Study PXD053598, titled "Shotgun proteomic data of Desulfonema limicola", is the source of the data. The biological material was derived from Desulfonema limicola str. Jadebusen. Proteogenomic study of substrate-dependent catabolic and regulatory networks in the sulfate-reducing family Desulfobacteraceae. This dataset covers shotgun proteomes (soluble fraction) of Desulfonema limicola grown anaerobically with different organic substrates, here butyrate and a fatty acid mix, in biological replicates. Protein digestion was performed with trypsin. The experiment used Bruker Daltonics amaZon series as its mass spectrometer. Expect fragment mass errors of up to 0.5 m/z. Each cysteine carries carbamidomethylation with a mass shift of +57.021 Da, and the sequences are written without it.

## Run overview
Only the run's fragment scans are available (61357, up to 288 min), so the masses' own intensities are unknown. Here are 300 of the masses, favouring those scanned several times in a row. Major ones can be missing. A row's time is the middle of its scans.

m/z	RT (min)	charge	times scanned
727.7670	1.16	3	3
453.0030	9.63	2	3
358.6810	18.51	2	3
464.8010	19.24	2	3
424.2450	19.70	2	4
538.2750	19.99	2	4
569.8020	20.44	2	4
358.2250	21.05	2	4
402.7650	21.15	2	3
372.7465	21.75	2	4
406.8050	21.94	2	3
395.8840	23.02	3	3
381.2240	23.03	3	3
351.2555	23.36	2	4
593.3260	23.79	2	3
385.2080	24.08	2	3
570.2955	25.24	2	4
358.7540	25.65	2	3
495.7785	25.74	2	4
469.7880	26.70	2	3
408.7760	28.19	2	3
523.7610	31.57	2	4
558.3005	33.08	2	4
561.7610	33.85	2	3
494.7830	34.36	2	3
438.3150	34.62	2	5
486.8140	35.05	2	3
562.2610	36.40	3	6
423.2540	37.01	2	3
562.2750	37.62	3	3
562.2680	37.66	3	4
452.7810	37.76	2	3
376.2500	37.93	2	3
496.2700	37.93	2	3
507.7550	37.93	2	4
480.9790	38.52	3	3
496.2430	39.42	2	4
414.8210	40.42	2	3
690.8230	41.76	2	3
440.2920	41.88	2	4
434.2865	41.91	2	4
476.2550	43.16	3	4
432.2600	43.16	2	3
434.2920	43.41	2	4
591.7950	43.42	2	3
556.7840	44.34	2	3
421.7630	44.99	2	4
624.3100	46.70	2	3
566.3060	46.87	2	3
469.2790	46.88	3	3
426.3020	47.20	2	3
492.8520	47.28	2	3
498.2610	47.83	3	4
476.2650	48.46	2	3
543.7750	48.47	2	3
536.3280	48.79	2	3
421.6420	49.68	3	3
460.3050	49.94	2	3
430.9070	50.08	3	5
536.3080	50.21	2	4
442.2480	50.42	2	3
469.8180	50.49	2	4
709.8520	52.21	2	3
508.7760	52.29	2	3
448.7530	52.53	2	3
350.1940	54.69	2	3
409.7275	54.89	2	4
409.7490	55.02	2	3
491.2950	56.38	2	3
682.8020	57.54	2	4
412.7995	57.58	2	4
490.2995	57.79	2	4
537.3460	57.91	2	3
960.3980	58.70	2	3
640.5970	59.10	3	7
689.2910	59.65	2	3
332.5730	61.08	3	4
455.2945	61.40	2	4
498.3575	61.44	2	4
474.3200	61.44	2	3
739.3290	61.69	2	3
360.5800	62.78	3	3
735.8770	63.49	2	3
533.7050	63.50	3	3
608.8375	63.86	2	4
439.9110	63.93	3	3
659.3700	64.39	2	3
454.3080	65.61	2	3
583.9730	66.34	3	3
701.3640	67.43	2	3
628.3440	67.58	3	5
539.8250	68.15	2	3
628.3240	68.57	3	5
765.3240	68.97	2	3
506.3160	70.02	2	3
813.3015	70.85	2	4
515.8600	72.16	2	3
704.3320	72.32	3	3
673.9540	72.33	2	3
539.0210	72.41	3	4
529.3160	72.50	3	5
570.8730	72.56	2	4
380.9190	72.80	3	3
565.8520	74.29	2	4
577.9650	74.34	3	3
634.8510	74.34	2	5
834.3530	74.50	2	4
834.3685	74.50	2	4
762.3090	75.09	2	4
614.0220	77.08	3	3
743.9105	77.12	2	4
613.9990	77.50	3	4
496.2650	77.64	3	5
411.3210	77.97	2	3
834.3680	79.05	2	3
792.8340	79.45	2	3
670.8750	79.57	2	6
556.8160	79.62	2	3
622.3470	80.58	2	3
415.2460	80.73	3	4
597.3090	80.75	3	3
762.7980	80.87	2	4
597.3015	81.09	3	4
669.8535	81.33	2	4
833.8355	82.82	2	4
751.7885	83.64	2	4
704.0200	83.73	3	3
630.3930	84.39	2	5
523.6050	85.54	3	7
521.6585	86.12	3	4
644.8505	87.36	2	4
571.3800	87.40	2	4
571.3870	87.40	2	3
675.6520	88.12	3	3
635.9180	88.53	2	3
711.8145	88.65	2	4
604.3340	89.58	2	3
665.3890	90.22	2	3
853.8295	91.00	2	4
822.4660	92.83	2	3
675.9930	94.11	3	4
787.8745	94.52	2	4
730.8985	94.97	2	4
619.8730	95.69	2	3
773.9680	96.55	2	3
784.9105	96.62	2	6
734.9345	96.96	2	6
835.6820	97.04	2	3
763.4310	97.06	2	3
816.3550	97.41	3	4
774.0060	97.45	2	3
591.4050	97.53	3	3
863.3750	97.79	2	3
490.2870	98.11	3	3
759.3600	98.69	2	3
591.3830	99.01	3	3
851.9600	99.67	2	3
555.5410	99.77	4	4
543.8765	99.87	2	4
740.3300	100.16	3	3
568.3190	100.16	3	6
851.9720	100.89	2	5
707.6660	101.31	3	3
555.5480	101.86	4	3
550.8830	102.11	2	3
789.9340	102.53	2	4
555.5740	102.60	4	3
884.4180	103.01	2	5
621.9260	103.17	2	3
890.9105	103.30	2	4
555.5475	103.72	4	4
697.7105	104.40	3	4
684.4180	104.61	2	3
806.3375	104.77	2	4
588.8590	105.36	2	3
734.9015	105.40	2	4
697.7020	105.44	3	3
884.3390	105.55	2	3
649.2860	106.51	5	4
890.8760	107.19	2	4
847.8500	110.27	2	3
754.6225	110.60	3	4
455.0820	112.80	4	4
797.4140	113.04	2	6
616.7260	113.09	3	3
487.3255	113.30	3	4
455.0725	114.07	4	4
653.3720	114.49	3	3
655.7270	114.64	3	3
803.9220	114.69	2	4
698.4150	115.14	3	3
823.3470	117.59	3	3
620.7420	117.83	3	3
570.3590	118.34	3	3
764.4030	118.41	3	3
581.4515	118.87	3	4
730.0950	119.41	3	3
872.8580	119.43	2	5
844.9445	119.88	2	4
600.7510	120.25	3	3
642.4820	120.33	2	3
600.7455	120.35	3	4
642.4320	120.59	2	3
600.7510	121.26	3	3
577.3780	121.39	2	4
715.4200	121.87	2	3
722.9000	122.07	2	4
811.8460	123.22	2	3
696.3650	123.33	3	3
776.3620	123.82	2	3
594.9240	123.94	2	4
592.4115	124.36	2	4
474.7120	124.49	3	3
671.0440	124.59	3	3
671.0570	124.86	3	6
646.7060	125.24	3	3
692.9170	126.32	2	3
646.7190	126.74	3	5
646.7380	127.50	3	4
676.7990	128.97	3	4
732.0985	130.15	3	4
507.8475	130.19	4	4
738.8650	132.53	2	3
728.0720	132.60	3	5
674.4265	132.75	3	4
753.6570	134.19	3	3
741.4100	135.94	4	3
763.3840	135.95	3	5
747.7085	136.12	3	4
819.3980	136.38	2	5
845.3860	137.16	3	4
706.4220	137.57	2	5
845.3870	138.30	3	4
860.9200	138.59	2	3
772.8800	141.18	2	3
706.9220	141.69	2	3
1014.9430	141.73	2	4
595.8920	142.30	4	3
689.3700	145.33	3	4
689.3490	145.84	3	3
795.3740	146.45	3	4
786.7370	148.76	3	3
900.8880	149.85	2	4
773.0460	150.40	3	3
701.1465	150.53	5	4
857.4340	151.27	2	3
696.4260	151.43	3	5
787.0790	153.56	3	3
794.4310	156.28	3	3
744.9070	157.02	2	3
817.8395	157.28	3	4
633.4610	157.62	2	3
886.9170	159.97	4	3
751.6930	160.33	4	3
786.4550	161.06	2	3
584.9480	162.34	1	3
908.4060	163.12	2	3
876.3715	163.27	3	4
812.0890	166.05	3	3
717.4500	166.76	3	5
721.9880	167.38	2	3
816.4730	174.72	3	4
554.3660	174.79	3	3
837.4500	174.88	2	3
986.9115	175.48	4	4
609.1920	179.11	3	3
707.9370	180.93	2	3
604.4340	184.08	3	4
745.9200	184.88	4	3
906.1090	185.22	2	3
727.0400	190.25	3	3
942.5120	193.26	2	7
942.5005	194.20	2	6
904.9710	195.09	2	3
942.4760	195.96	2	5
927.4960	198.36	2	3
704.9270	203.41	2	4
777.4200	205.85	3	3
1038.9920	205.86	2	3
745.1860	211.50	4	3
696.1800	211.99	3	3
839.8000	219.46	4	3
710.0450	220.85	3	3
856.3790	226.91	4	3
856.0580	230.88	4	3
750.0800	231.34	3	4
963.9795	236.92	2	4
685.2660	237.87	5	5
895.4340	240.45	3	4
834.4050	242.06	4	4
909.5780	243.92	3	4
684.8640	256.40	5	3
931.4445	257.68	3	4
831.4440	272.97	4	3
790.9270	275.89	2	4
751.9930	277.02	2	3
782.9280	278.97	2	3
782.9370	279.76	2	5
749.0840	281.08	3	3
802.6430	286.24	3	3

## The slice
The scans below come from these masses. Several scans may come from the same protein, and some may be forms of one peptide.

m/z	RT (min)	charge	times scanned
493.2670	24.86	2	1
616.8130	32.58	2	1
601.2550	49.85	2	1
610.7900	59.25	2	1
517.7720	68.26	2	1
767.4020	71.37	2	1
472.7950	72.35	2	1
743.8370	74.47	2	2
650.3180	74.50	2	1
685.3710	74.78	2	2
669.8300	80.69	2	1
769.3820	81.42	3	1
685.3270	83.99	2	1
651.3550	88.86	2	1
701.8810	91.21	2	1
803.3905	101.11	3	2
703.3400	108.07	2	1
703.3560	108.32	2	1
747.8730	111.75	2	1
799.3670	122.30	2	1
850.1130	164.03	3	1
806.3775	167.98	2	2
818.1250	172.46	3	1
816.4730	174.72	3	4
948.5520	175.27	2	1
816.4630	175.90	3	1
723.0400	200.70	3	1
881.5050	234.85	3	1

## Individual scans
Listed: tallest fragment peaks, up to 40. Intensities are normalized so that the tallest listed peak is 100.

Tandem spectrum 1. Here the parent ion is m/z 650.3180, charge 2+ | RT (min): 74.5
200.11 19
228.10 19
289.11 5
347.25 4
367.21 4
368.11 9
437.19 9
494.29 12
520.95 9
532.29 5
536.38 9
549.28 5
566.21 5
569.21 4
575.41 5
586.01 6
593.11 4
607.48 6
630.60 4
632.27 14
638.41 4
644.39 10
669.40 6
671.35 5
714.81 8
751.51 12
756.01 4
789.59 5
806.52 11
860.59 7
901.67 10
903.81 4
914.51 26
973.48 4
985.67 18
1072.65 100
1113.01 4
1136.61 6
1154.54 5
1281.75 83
Peak identities:
347.25 y3
494.29 y4
751.51 y6
914.51 y7
985.67 y8
1072.65 y9
228.10 b2
549.28 b5
806.52 b7
532.29 b5-NH3
789.59 b7-NH3
1136.61 b10-NH3
Potential peptides:
* NISAYQEFAEK | 0.99

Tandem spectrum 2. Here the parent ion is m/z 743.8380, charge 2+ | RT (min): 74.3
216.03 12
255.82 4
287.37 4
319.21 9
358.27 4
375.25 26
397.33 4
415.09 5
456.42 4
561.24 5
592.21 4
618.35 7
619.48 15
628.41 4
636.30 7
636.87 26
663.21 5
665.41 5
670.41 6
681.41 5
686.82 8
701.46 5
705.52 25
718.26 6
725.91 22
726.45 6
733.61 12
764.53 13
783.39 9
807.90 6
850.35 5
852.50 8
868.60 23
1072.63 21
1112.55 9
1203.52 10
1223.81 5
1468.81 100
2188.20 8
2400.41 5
Peak identities:
375.25 y3
561.24 y4
618.35 y5
705.52 y6
868.60 y7
1072.63 y9
636.30 y11^2
686.82 y12^2
216.03 b2
287.37 b3
415.09 b4
619.48 b6
1112.55 b10
358.27 y3-NH3
850.35 y7-H2O
397.33 b4-H2O
764.53 b7-H2O
852.50 b8-NH3
Potential peptides:
* NTAQGFYSGWNNK | 0.99

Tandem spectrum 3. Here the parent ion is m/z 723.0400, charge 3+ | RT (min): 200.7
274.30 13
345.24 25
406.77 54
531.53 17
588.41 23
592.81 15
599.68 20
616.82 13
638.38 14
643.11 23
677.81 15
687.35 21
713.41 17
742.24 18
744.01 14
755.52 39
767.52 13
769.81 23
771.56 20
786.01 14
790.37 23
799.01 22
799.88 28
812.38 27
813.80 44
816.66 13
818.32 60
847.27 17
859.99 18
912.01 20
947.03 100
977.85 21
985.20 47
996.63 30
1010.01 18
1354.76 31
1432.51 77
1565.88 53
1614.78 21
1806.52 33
Peak identities:
274.30 y2
345.24 y3
812.38 y7
406.77 y7^2
790.37 y13^2
847.27 y14^2
977.85 y16^2
588.41 b5
1354.76 b11
677.81 b11^2
818.32 b14^2
947.03 b16^2
996.63 b17^2
531.53 y4 or b9^2
Potential peptides:
* LVFLDEPFTYEPLAWAVR picked at isotope +1 | 0.90

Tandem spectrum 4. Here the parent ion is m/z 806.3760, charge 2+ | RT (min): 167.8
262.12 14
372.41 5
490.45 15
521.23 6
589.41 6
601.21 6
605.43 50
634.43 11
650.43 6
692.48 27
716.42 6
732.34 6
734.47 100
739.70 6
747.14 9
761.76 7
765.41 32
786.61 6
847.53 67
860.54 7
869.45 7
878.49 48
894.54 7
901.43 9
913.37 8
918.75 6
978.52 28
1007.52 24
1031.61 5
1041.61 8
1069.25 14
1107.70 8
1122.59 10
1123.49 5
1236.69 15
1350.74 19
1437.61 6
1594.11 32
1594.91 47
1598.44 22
Peak identities:
262.12 y2
490.45 y4
605.43 y5
734.47 y6
847.53 y7
978.52 y8
1107.70 y9
1236.69 y10
692.48 y11^2
634.43 b5
765.41 b6
878.49 b7
1007.52 b8
1122.59 b9
1350.74 b11
1437.61 b12
716.42 y6-H2O
860.54 b7-H2O
1123.49 b9 isotope
Potential peptides:
* IDFEEMIEDDLSR | 0.99

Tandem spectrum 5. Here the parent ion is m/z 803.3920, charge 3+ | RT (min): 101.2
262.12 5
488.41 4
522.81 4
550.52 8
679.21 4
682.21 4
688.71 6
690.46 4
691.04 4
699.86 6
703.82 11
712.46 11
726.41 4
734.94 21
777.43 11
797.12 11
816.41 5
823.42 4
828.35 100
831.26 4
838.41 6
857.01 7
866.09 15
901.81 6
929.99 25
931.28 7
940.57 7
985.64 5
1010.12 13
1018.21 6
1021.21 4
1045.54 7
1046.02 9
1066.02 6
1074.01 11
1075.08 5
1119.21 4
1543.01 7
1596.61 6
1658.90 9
Peak identities:
262.12 y2
550.52 y5
777.43 y7
940.57 y8
712.46 y13^2
985.64 b9
734.94 b14^2
816.41 b15^2
866.09 b16^2
929.99 b17^2
1010.12 b18^2
1045.54 b19^2
1074.01 b20^2
838.41 b8-H2O
690.46 b13-H2O^2
857.01 b16-H2O^2
828.35 a8
703.82 y13-H2O^2 or y13-NH3^2
Potential peptides:
* VLRPSDGMEPDSIAYVQCAGSR | 0.90

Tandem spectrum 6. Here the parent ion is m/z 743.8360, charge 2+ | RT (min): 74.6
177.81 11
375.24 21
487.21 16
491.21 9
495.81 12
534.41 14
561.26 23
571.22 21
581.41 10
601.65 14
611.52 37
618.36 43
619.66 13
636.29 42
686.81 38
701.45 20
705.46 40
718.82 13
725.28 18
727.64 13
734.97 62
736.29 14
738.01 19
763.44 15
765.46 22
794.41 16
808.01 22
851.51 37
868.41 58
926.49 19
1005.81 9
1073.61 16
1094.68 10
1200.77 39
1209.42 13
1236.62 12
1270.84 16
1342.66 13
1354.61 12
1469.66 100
The same precursor as scan 2 and at about the same time. The peaks in common include that scan's y3, y4, y5, y6, y7, y11^2 and y12^2.
Peak identities:
375.24 y3
561.26 y4
618.36 y5
705.46 y6
868.41 y7
1200.77 y10
636.29 y11^2
686.81 y12^2
926.49 b9
1354.61 y12-H2O
765.46 b7-NH3
851.51 b8-H2O or y7-NH3
734.97 precursor-H2O^2
Potential peptides:
* NTAQGFYSGWNNK | 0.99

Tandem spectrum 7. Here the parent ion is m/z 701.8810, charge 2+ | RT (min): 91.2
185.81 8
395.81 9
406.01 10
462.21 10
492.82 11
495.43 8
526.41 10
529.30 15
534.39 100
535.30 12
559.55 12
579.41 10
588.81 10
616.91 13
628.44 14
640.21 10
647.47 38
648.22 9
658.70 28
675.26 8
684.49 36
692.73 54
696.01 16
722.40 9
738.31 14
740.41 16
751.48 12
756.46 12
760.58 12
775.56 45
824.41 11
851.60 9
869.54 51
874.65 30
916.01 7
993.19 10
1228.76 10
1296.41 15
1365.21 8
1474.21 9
Peak identities:
534.39 y4
647.47 y5
775.56 y6
874.65 y7
495.43 y8^2
616.91 y11^2
529.30 b6
628.44 b7
756.46 b8
869.54 b9
1228.76 b12
579.41 y10-H2O^2
851.60 b9-H2O
692.73 precursor-H2O^2
535.30 y4 isotope
Potential peptides:
* VAGGEDVQLPVYR | 0.99

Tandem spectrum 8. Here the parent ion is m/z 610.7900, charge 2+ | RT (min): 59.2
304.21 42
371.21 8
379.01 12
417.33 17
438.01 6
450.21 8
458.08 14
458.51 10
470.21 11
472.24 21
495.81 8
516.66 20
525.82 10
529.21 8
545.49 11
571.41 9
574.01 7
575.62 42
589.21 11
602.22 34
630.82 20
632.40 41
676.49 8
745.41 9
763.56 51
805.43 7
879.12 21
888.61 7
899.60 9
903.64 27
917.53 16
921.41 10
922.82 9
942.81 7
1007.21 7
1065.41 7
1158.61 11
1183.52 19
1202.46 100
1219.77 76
Peak identities:
304.21 y2
417.33 y3
545.49 y4
632.40 y5
763.56 y6
921.41 y8
525.82 y9^2
575.62 y10^2
458.08 b5
589.21 b6
676.49 b7
917.53 b9
745.41 y6-H2O
571.41 b6-H2O
899.60 b9-H2O
602.22 precursor-H2O^2
Potential peptides:
* AVESAMSQIER | 0.99

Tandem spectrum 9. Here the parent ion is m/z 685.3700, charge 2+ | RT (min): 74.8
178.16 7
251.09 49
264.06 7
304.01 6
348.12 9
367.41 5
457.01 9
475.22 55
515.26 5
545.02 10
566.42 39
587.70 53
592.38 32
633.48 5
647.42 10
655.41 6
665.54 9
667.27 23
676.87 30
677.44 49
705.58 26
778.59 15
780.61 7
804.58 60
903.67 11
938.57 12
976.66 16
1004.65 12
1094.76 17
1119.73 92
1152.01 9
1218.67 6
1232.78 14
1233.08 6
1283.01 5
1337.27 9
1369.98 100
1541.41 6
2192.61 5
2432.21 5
Peak identities:
592.38 y5
705.58 y6
804.58 y7
903.67 y8
1004.65 y9
1119.73 y10
1232.78 y11
251.09 b2
566.42 b5
665.54 b6
778.59 b7
938.57 b8
1094.76 b10
647.42 b6-H2O
Potential peptides:
* HIDTVVICGVEK | 0.99

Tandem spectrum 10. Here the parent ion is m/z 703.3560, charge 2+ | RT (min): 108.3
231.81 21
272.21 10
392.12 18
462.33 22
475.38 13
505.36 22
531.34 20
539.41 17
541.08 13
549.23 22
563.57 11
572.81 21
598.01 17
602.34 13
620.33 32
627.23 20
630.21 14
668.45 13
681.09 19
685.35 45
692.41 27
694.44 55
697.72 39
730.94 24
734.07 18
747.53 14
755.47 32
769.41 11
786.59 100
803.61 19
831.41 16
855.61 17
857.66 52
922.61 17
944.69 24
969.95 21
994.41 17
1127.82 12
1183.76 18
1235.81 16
Peak identities:
392.12 y3
505.36 y4
786.59 y7
857.66 y8
944.69 y9
462.33 b5
549.23 b6
620.33 b7
769.41 y7-NH3
563.57 y12-H2O^2
531.34 b6-H2O
602.34 b7-H2O
694.44 precursor-H2O^2
Potential peptides:
* DFAGASAPLALCGR | 0.90

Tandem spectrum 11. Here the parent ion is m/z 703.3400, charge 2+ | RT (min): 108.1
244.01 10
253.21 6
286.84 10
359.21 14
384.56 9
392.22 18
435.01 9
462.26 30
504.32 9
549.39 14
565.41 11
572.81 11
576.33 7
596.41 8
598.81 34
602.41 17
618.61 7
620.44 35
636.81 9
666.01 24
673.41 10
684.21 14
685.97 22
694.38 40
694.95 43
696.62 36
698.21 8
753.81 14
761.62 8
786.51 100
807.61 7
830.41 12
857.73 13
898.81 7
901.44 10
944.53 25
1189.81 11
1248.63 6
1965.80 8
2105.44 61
Same precursor as scan 10 and at about the same time. Recurring here: that scan's b5, b6, b7, y3, y7, y8 and y9.
Peak identities:
392.22 y3
576.33 y5
786.51 y7
857.73 y8
944.53 y9
462.26 b5
549.39 b6
620.44 b7
830.41 b9
901.44 b10
636.81 y13-H2O^2
602.41 b7-H2O
694.38 precursor-H2O^2
Potential peptides:
* DFAGASAPLALCGR | 0.90

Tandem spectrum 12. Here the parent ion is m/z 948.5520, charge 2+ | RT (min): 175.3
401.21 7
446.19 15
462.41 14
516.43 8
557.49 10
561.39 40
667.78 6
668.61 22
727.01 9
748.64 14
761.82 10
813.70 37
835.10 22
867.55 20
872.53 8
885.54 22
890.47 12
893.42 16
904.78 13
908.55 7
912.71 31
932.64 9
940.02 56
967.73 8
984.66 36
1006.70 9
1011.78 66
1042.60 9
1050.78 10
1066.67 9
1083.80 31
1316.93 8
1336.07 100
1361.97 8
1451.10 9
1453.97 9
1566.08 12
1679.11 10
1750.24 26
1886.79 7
Peak identities:
557.49 y5
813.70 y8
912.71 y9
1011.78 y10
1336.07 y13
668.61 y13^2
1451.10 y14
761.82 y15^2
835.10 y16^2
446.19 b4
561.39 b5
885.54 b8
984.66 b9
1083.80 b10
1566.08 b15
1679.11 b16
1750.24 b17
867.55 b8-H2O
967.73 b9-NH3
1066.67 b10-NH3
940.02 precursor-H2O^2
Potential peptides:
* INFADPNIVVGQAILLAK | 0.99

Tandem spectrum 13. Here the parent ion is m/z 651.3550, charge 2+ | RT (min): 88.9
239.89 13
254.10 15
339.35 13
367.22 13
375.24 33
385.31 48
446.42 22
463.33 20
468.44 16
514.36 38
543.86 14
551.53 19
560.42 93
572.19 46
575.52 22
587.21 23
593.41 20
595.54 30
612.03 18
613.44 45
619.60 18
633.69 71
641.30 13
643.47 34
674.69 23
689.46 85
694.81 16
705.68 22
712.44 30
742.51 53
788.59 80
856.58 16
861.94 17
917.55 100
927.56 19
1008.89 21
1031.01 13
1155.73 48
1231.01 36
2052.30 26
Peak identities:
375.24 y3
446.42 y4
560.42 y5
689.46 y6
788.59 y7
917.55 y8
572.19 y10^2
385.31 b4
514.36 b5
613.44 b6
742.51 b7
856.58 b8
927.56 b9
1155.73 b11
254.10 b3-H2O
367.22 b4-H2O
595.54 b6-H2O
Potential peptides:
* GTLIEVENAVEK | 0.99

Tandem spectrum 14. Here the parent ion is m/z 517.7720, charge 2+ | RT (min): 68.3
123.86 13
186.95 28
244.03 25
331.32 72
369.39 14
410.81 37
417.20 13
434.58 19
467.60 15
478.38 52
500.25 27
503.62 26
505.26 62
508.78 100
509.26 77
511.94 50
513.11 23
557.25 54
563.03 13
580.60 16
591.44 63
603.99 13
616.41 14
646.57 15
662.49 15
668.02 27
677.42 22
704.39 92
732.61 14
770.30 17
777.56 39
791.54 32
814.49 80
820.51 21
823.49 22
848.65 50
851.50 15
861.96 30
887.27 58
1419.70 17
Peak identities:
244.03 y2
331.32 y3
478.38 y4
591.44 y5
662.49 y6
777.56 y7
848.65 y8
186.95 b2
557.25 b6
704.39 b7
791.54 b8
508.78 precursor-H2O^2
Potential peptides:
* GEADAIFSPK | 0.99

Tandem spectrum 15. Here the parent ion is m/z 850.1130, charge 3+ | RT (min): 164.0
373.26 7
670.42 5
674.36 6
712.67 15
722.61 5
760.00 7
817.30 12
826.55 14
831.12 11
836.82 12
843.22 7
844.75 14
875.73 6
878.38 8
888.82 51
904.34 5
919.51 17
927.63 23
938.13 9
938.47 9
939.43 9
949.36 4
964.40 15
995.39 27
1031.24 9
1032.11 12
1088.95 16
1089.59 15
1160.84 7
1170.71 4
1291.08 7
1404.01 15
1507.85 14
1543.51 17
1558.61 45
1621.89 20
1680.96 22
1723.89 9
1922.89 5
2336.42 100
Peak identities:
712.67 y6
826.55 y7
927.63 y8
1291.08 y11
1404.01 y12
760.00 y13^2
831.12 y15^2
888.82 y16^2
938.47 y17^2
1031.24 y19^2
1088.95 y20^2
2336.42 y21
817.30 y22^3
373.26 b3
674.36 b6
1621.89 b15
Potential peptides:
* VLCDADVDAADLHLLTNPDILVR | 0.99

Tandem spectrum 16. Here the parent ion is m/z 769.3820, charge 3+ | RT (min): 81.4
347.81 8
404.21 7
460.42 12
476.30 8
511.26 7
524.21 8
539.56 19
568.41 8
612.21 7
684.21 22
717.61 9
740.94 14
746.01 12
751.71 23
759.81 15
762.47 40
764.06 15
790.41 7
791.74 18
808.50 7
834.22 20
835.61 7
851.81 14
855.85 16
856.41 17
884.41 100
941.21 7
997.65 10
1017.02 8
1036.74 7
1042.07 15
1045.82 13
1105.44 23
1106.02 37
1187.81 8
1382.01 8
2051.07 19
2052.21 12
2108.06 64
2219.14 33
Peak identities:
476.30 y4
834.22 y7
1036.74 y9
740.94 y13^2
791.74 y14^2
855.85 y15^2
884.41 y16^2
941.21 y17^2
997.65 y18^2
2051.07 y19
2108.06 y20
1105.44 y21^2
539.56 b6
1017.02 y19-H2O^2
1045.82 y20-H2O^2
808.50 b9-H2O
511.26 a6
568.41 a7
2052.21 y19 isotope
Potential peptides:
* PTGGLLGETVSEESDEKTETVK | 0.99

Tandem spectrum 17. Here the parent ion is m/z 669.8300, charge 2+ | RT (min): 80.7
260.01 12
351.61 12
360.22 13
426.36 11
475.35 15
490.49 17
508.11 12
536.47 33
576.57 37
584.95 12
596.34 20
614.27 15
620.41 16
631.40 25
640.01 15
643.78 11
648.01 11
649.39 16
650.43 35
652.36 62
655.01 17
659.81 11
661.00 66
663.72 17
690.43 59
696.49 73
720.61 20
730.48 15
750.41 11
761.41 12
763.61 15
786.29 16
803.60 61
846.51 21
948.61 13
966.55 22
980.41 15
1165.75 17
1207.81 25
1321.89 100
Peak identities:
360.22 y3
475.35 y4
576.57 y5
690.43 y6
803.60 y7
966.55 y8
584.95 y10^2
536.47 b5
649.39 b6
763.61 b7
948.61 y8-H2O
1207.81 y11-H2O
631.40 b6-H2O
846.51 b8-H2O
661.00 precursor-H2O^2
Potential peptides:
* LGMAYLNTDQGR | 0.99

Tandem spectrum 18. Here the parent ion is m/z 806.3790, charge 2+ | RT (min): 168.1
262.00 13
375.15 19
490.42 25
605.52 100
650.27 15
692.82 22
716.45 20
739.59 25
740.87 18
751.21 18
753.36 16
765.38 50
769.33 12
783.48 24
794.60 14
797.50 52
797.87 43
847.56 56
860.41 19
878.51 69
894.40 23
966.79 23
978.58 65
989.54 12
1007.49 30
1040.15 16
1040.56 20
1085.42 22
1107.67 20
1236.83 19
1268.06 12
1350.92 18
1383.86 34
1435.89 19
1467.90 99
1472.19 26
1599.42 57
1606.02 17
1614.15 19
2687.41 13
The same precursor as scan 4 and at about the same time. Shared peaks include that scan's b11, y2, y4, y5, y7, y8, y9 and y10.
Peak identities:
262.00 y2
375.15 y3
490.42 y4
605.52 y5
847.56 y7
978.58 y8
1107.67 y9
1236.83 y10
1383.86 y11
765.38 b6
878.51 b7
1007.49 b8
1350.92 b11
716.45 y6-H2O
740.87 y12-H2O^2
860.41 b7-H2O
989.54 b8-H2O
797.50 precursor-H2O^2
Potential peptides:
* IDFEEMIEDDLSR | 0.99

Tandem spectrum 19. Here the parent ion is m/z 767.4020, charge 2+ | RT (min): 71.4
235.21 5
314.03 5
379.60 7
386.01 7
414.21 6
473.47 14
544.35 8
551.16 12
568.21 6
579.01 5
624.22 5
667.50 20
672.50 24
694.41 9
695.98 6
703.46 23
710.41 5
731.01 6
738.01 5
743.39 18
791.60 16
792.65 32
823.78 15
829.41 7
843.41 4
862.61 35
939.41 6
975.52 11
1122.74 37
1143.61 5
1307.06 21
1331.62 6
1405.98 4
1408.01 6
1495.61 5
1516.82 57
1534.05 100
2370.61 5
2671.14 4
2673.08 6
Peak identities:
694.41 y6
791.60 y7
862.61 y8
975.52 y9
1122.74 y10
1405.98 y13
703.46 y13^2
672.50 b6
743.39 b7
823.78 b8-NH3
Potential peptides:
* KAPDFIAPAYQQGK | 0.99

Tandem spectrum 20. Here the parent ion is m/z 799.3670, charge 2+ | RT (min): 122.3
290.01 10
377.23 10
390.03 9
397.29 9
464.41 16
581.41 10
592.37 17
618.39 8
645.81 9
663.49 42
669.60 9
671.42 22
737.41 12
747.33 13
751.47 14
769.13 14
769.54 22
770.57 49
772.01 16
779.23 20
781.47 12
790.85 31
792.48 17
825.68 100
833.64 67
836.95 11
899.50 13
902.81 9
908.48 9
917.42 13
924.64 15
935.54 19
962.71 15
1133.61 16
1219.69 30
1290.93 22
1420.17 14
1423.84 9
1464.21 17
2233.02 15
Peak identities:
377.23 y3
464.41 y4
592.37 y5
663.49 y6
833.64 y8
962.71 y9
1219.69 y12
1290.93 y13
935.54 b9
1423.84 b14
290.01 b2-H2O
618.39 b6-H2O
747.33 b7-H2O
917.42 b9-H2O
737.41 a7
790.85 precursor-H2O^2
Potential peptides:
* FCASGLEGIAQSAMR | 0.99

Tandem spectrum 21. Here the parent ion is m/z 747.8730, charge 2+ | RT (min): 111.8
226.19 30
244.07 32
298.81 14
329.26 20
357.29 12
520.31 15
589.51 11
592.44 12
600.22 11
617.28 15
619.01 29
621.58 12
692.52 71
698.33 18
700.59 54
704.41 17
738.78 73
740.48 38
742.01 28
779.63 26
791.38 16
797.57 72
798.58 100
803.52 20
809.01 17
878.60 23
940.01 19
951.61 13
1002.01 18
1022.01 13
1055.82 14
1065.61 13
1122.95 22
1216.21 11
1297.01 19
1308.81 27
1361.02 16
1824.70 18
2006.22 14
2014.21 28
Peak identities:
357.29 y3
520.31 y4
621.58 y5
692.52 y6
878.60 y8
1308.81 y12
617.28 b5
704.41 b6
803.52 b7
226.19 y2-H2O
738.78 precursor-H2O^2
Potential peptides:
* WDGEESVATYIPK | 0.99

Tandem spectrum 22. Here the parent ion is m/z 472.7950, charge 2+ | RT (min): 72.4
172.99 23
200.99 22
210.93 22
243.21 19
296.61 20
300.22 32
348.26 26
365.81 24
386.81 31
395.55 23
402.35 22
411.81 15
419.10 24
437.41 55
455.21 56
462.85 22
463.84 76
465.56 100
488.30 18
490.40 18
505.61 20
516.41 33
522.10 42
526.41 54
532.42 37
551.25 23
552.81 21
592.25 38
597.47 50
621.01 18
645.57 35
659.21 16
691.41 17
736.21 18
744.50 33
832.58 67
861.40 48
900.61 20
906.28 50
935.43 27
Peak identities:
348.26 y3
532.42 y5
645.57 y6
744.50 y7
300.22 b3
526.41 b5
597.47 b6
243.21 y2-H2O
402.35 y4-NH3
463.84 precursor-H2O^2
Potential peptides:
* SLVLLASNK | 0.85

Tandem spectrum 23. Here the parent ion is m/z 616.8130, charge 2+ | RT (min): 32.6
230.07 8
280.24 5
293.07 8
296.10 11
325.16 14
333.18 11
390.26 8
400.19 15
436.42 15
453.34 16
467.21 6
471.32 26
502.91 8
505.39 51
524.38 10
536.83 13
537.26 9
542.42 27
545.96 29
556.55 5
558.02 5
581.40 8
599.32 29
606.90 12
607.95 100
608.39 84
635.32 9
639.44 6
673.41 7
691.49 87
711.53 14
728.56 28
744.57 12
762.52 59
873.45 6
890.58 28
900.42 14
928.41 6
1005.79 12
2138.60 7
Peak identities:
333.18 y3
390.26 y4
505.39 y5
691.49 y7
762.52 y8
890.58 y9
545.96 y11^2
230.07 b3
471.32 b5
542.42 b6
599.32 b7
728.56 b8
900.42 b10
673.41 y7-H2O
873.45 y9-NH3
536.83 y11-H2O^2
325.16 b4-H2O
453.34 b5-H2O
524.38 b6-H2O
711.53 b8-NH3
581.40 b7-H2O or y12^2
607.95 precursor-H2O^2
Potential peptides:
* AASLQAGEN(deam)GSVK | 0.98

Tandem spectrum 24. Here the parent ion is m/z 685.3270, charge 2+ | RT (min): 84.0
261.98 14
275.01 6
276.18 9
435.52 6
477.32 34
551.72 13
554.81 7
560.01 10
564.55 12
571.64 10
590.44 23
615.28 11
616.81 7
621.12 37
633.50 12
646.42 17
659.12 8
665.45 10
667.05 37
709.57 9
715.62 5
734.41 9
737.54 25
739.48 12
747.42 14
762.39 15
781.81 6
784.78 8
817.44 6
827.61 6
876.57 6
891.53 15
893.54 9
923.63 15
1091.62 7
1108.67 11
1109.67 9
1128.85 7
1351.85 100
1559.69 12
Peak identities:
276.18 y2
477.32 y4
590.44 y5
737.54 y6
923.63 y7
1108.67 y9
554.81 y9^2
633.50 b5
893.54 b7
1091.62 y9-NH3
615.28 b5-H2O
762.39 b6-H2O
876.57 b7-NH3
1109.67 y9 isotope
Potential peptides:
* TCGQWFISNTR | 0.99

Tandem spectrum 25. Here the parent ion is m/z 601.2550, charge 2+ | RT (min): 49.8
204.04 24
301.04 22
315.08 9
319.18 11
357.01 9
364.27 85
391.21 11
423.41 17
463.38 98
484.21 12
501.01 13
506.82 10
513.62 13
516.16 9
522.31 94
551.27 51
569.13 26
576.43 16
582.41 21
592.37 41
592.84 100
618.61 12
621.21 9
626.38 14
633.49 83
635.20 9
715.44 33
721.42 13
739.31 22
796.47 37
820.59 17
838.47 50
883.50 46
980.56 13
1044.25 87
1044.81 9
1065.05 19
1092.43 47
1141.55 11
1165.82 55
Peak identities:
204.04 y2
364.27 y3
463.38 y4
576.43 y5
633.49 y6
796.47 y7
883.50 y8
522.31 y9^2
319.18 b3
569.13 b5
626.38 b6
739.31 b7
838.47 b8
301.04 b3-H2O
551.27 b5-H2O
721.42 b7-H2O
820.59 b8-H2O
980.56 b9-H2O
592.37 precursor-H2O^2
Potential peptides:
* ASCSYGLVCGK | 0.99

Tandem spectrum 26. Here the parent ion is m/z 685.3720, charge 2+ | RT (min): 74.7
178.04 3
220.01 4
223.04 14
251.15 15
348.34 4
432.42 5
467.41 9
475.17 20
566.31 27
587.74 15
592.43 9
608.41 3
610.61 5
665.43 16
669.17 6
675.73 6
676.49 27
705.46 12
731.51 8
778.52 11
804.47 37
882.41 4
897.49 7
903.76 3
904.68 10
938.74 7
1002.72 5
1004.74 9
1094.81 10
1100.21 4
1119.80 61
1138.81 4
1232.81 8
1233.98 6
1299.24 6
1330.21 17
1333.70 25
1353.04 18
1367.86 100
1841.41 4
Same precursor as scan 9 and at about the same time. The peaks in common include scan 9's b10, y5, y6, y7, y8, y9, y10 and y11.
Peak identities:
432.42 y4
592.43 y5
705.46 y6
804.47 y7
903.76 y8
1004.74 y9
1119.80 y10
1232.81 y11
251.15 b2
467.41 b4
566.31 b5
665.43 b6
778.52 b7
938.74 b8
1094.81 b10
348.34 b3-H2O
676.49 precursor-H2O^2
1233.98 y11 isotope
Potential peptides:
* HIDTVVICGVEK | 0.99

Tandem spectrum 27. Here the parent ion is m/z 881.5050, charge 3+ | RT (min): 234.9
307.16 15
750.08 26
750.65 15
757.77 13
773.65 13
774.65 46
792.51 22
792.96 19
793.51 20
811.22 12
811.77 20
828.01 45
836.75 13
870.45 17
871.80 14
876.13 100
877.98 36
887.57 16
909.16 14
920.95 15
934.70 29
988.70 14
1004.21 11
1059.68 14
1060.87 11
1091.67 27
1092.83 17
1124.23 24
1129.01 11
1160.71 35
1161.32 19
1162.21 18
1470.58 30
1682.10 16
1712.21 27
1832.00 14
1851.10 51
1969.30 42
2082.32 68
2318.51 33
Peak identities:
774.65 y7
887.57 y8
988.70 y9
1059.68 y10
1682.10 y16
920.95 y18^2
1969.30 y19
2082.32 y20
2318.51 y22
773.65 y22^3
792.51 b15^2
828.01 b16^2
877.98 b17^2
307.16 b3-H2O
1851.10 b18-H2O
1060.87 y10 isotope
Potential peptides:
* NPIHVLESALMGAHIATIPFNVLGK | 0.90

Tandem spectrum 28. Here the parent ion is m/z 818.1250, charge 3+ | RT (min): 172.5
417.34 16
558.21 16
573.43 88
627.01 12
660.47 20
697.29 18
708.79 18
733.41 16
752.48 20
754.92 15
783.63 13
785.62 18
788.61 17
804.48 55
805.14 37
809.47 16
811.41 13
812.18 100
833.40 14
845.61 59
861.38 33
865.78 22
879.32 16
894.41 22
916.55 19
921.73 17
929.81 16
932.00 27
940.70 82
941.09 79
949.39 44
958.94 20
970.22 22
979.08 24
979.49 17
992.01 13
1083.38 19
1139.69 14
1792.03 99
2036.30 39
Peak identities:
417.34 y3
573.43 y5
660.47 y6
788.61 y8
845.61 y9
979.08 y20^2
921.73 b9
754.92 b15^2
804.48 b16^2
833.40 b17^2
861.38 b18^2
940.70 b20^2
2036.30 b22
1083.38 b23^2
1139.69 b24^2
970.22 y20-H2O^2
812.18 precursor-H2O^3
Potential peptides:
* VVIALPQSLMQEAGAVGGASGVELR | 0.90

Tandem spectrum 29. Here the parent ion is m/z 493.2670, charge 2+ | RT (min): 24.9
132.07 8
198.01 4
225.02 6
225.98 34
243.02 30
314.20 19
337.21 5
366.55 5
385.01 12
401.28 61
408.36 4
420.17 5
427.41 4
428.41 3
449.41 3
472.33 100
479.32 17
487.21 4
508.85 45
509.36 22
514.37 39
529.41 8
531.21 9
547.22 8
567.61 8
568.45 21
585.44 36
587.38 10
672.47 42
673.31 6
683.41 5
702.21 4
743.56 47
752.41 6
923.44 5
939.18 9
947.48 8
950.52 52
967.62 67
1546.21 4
Peak identities:
472.33 y4
585.44 y5
672.47 y6
743.56 y7
243.02 b2
314.20 b3
514.37 b5
427.41 y8-H2O^2
401.28 y3 or b4
568.45 y5-NH3 or b6-NH3
673.31 y6 isotope
Potential peptides:
* NQASIAPER | 0.99

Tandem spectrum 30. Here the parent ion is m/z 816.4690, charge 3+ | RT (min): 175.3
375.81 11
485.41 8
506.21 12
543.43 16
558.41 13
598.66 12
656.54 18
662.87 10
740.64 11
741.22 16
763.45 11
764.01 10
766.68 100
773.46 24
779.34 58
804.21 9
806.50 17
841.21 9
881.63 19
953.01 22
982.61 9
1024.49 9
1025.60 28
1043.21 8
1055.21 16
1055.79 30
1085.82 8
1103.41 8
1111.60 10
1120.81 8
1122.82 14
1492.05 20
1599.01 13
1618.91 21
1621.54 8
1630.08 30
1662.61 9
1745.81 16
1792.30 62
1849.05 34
Peak identities:
485.41 y4
598.66 y5
766.68 y7
881.63 y8
662.87 y11^2
1792.30 y16
953.01 y17^2
1055.21 y19^2
543.43 b5
656.54 b6
Potential peptides:
* LPQGFIPTAVVQEWDPAIIKPK | 0.90

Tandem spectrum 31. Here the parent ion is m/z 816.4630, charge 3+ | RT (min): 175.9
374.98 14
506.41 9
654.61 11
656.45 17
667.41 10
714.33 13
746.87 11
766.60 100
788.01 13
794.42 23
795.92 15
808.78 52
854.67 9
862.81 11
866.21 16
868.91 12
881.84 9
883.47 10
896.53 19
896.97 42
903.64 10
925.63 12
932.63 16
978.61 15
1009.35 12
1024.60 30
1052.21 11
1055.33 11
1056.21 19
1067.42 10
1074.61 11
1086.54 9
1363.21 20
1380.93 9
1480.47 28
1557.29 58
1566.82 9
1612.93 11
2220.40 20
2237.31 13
The same precursor as scan 30. The peaks in common include that scan's b6, y7 and y19^2.
Peak identities:
766.60 y7
896.97 y16^2
1055.33 y19^2
2237.31 y20
746.87 y20^3
656.45 b6
854.67 b8
925.63 b9
1024.60 b10
1380.93 b13
1566.82 b14
Potential peptides:
* LPQGFIPTAVVQEWDPAIIKPK | 0.90

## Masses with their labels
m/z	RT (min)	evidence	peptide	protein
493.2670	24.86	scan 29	NQASIAPER	Chaperone protein, DnaK-like (A0A975GI14)
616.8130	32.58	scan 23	AASLQAGEN(deam)GSVK	Pyridine nucleotide-disulfide oxidoreductase (A0A975GIG6)
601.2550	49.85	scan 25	ASCSYGLVCGK	Beta-lactamase domain protein (A0A975BBW3)
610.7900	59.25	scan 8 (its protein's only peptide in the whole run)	AVESAMSQIER	recA (rests on one peptide)
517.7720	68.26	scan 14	GEADAIFSPK	ABC transporter, solute-binding protein family 3 (A0A975GEA5)
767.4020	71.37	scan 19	KAPDFIAPAYQQGK	Alkyl hydroperoxide reductase C (A0A975BC08)
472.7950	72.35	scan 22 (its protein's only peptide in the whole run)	SLVLLASNK	Two component system response regulator (A0A975BCY5) (rests on one peptide)
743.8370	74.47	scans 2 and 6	NTAQGFYSGWNNK	Penicillin acylase family protein (A0A975GEB5)
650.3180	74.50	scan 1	NISAYQEFAEK	Beta-lactamase domain protein (A0A975BBW3)
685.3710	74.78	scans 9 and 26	HIDTVVICGVEK	rnfC2
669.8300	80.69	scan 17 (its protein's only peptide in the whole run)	LGMAYLNTDQGR	ABC transporter, solute-binding protein (A0A975GIK8) (rests on one peptide)
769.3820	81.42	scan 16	PTGGLLGETVSEESDEKTETVK	Alkyl hydroperoxide reductase C (A0A975BC08)
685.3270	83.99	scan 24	TCGQWFISNTR	CobQ/CobB/MinD/ParA nucleotide binding domain-containing protein (A0A975GIX3)
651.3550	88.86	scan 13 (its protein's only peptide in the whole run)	GTLIEVENAVEK	Uncharacterized protein (A0A975B9Q0) (rests on one peptide)
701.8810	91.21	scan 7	VAGGEDVQLPVYR	Penicillin acylase family protein (A0A975GEB5)
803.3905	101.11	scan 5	VLRPSDGMEPDSIAYVQCAGSR	Pyridine nucleotide-disulfide oxidoreductase (A0A975GIG6)
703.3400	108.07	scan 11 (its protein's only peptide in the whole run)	DFAGASAPLALCGR	qrcB (rests on one peptide)
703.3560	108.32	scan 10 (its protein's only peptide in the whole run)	DFAGASAPLALCGR	qrcB (rests on one peptide)
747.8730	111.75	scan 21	WDGEESVATYIPK	Thioesterase superfamily protein (A0A975BCV5)
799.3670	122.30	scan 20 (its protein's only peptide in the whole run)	FCASGLEGIAQSAMR	fadA (rests on one peptide)
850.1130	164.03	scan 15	VLCDADVDAADLHLLTNPDILVR	CobQ/CobB/MinD/ParA nucleotide binding domain-containing protein (A0A975GIX3)
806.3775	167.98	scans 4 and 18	IDFEEMIEDDLSR	Chaperone protein, DnaK-like (A0A975GI14)
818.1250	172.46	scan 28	VVIALPQSLMQEAGAVGGASGVELR	rnfC2
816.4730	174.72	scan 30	LPQGFIPTAVVQEWDPAIIKPK	Penicillin acylase family protein (A0A975GEB5)
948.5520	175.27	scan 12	INFADPNIVVGQAILLAK	glnH
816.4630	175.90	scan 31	LPQGFIPTAVVQEWDPAIIKPK	Penicillin acylase family protein (A0A975GEB5)
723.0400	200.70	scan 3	LVFLDEPFTYEPLAWAVR picked at isotope +1	glnH
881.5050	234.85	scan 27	NPIHVLESALMGAHIATIPFNVLGK	fsaA

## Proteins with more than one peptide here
- Scans 1 and 25: 2 peptides of Beta-lactamase domain protein (dnl_49440, A0A975BBW3). These scans cover residues 129-139 and 149-159 of its 377 residues.
- Scans 2, 6, 7, 30 and 31: 3 peptides of Penicillin acylase family protein (dnl_02670, A0A975GEB5). These scans cover residues 471-483, 578-599 and 604-616 of its 901 residues.
- Scans 3 and 12: 2 peptides of Glutamine ABC transporter, glutamine-binding protein (glnH, A0A975GK33). These scans cover residues 120-137 and 217-234 of its 275 residues.
- Scans 4, 18 and 29: 2 peptides of Chaperone protein, DnaK-like (dnl_45070, A0A975GI14). These scans cover residues 55-63 and 273-285 of its 589 residues.
- Scans 5 and 23: 2 peptides of Pyridine nucleotide-disulfide oxidoreductase (dnl_49520, A0A975GIG6). These scans cover residues 233-254 and 320-332 of its 435 residues.
- Scans 9, 26 and 28: 2 peptides of Ion-translocating oxidoreductase complex, subunit C (rnfC2, A0A975GG94). These scans cover residues 146-157 and 191-215 of its 432 residues.
- Scans 15 and 24: 2 peptides of CobQ/CobB/MinD/ParA nucleotide binding domain-containing protein (dnl_53020, A0A975GIX3). These scans cover residues 30-52 and 115-125 of its 290 residues.
- Scans 16 and 19: 2 peptides of Alkyl hydroperoxide reductase C (dnl_49430, A0A975BC08). These scans cover residues 12-33 and 45-58 of its 84 residues.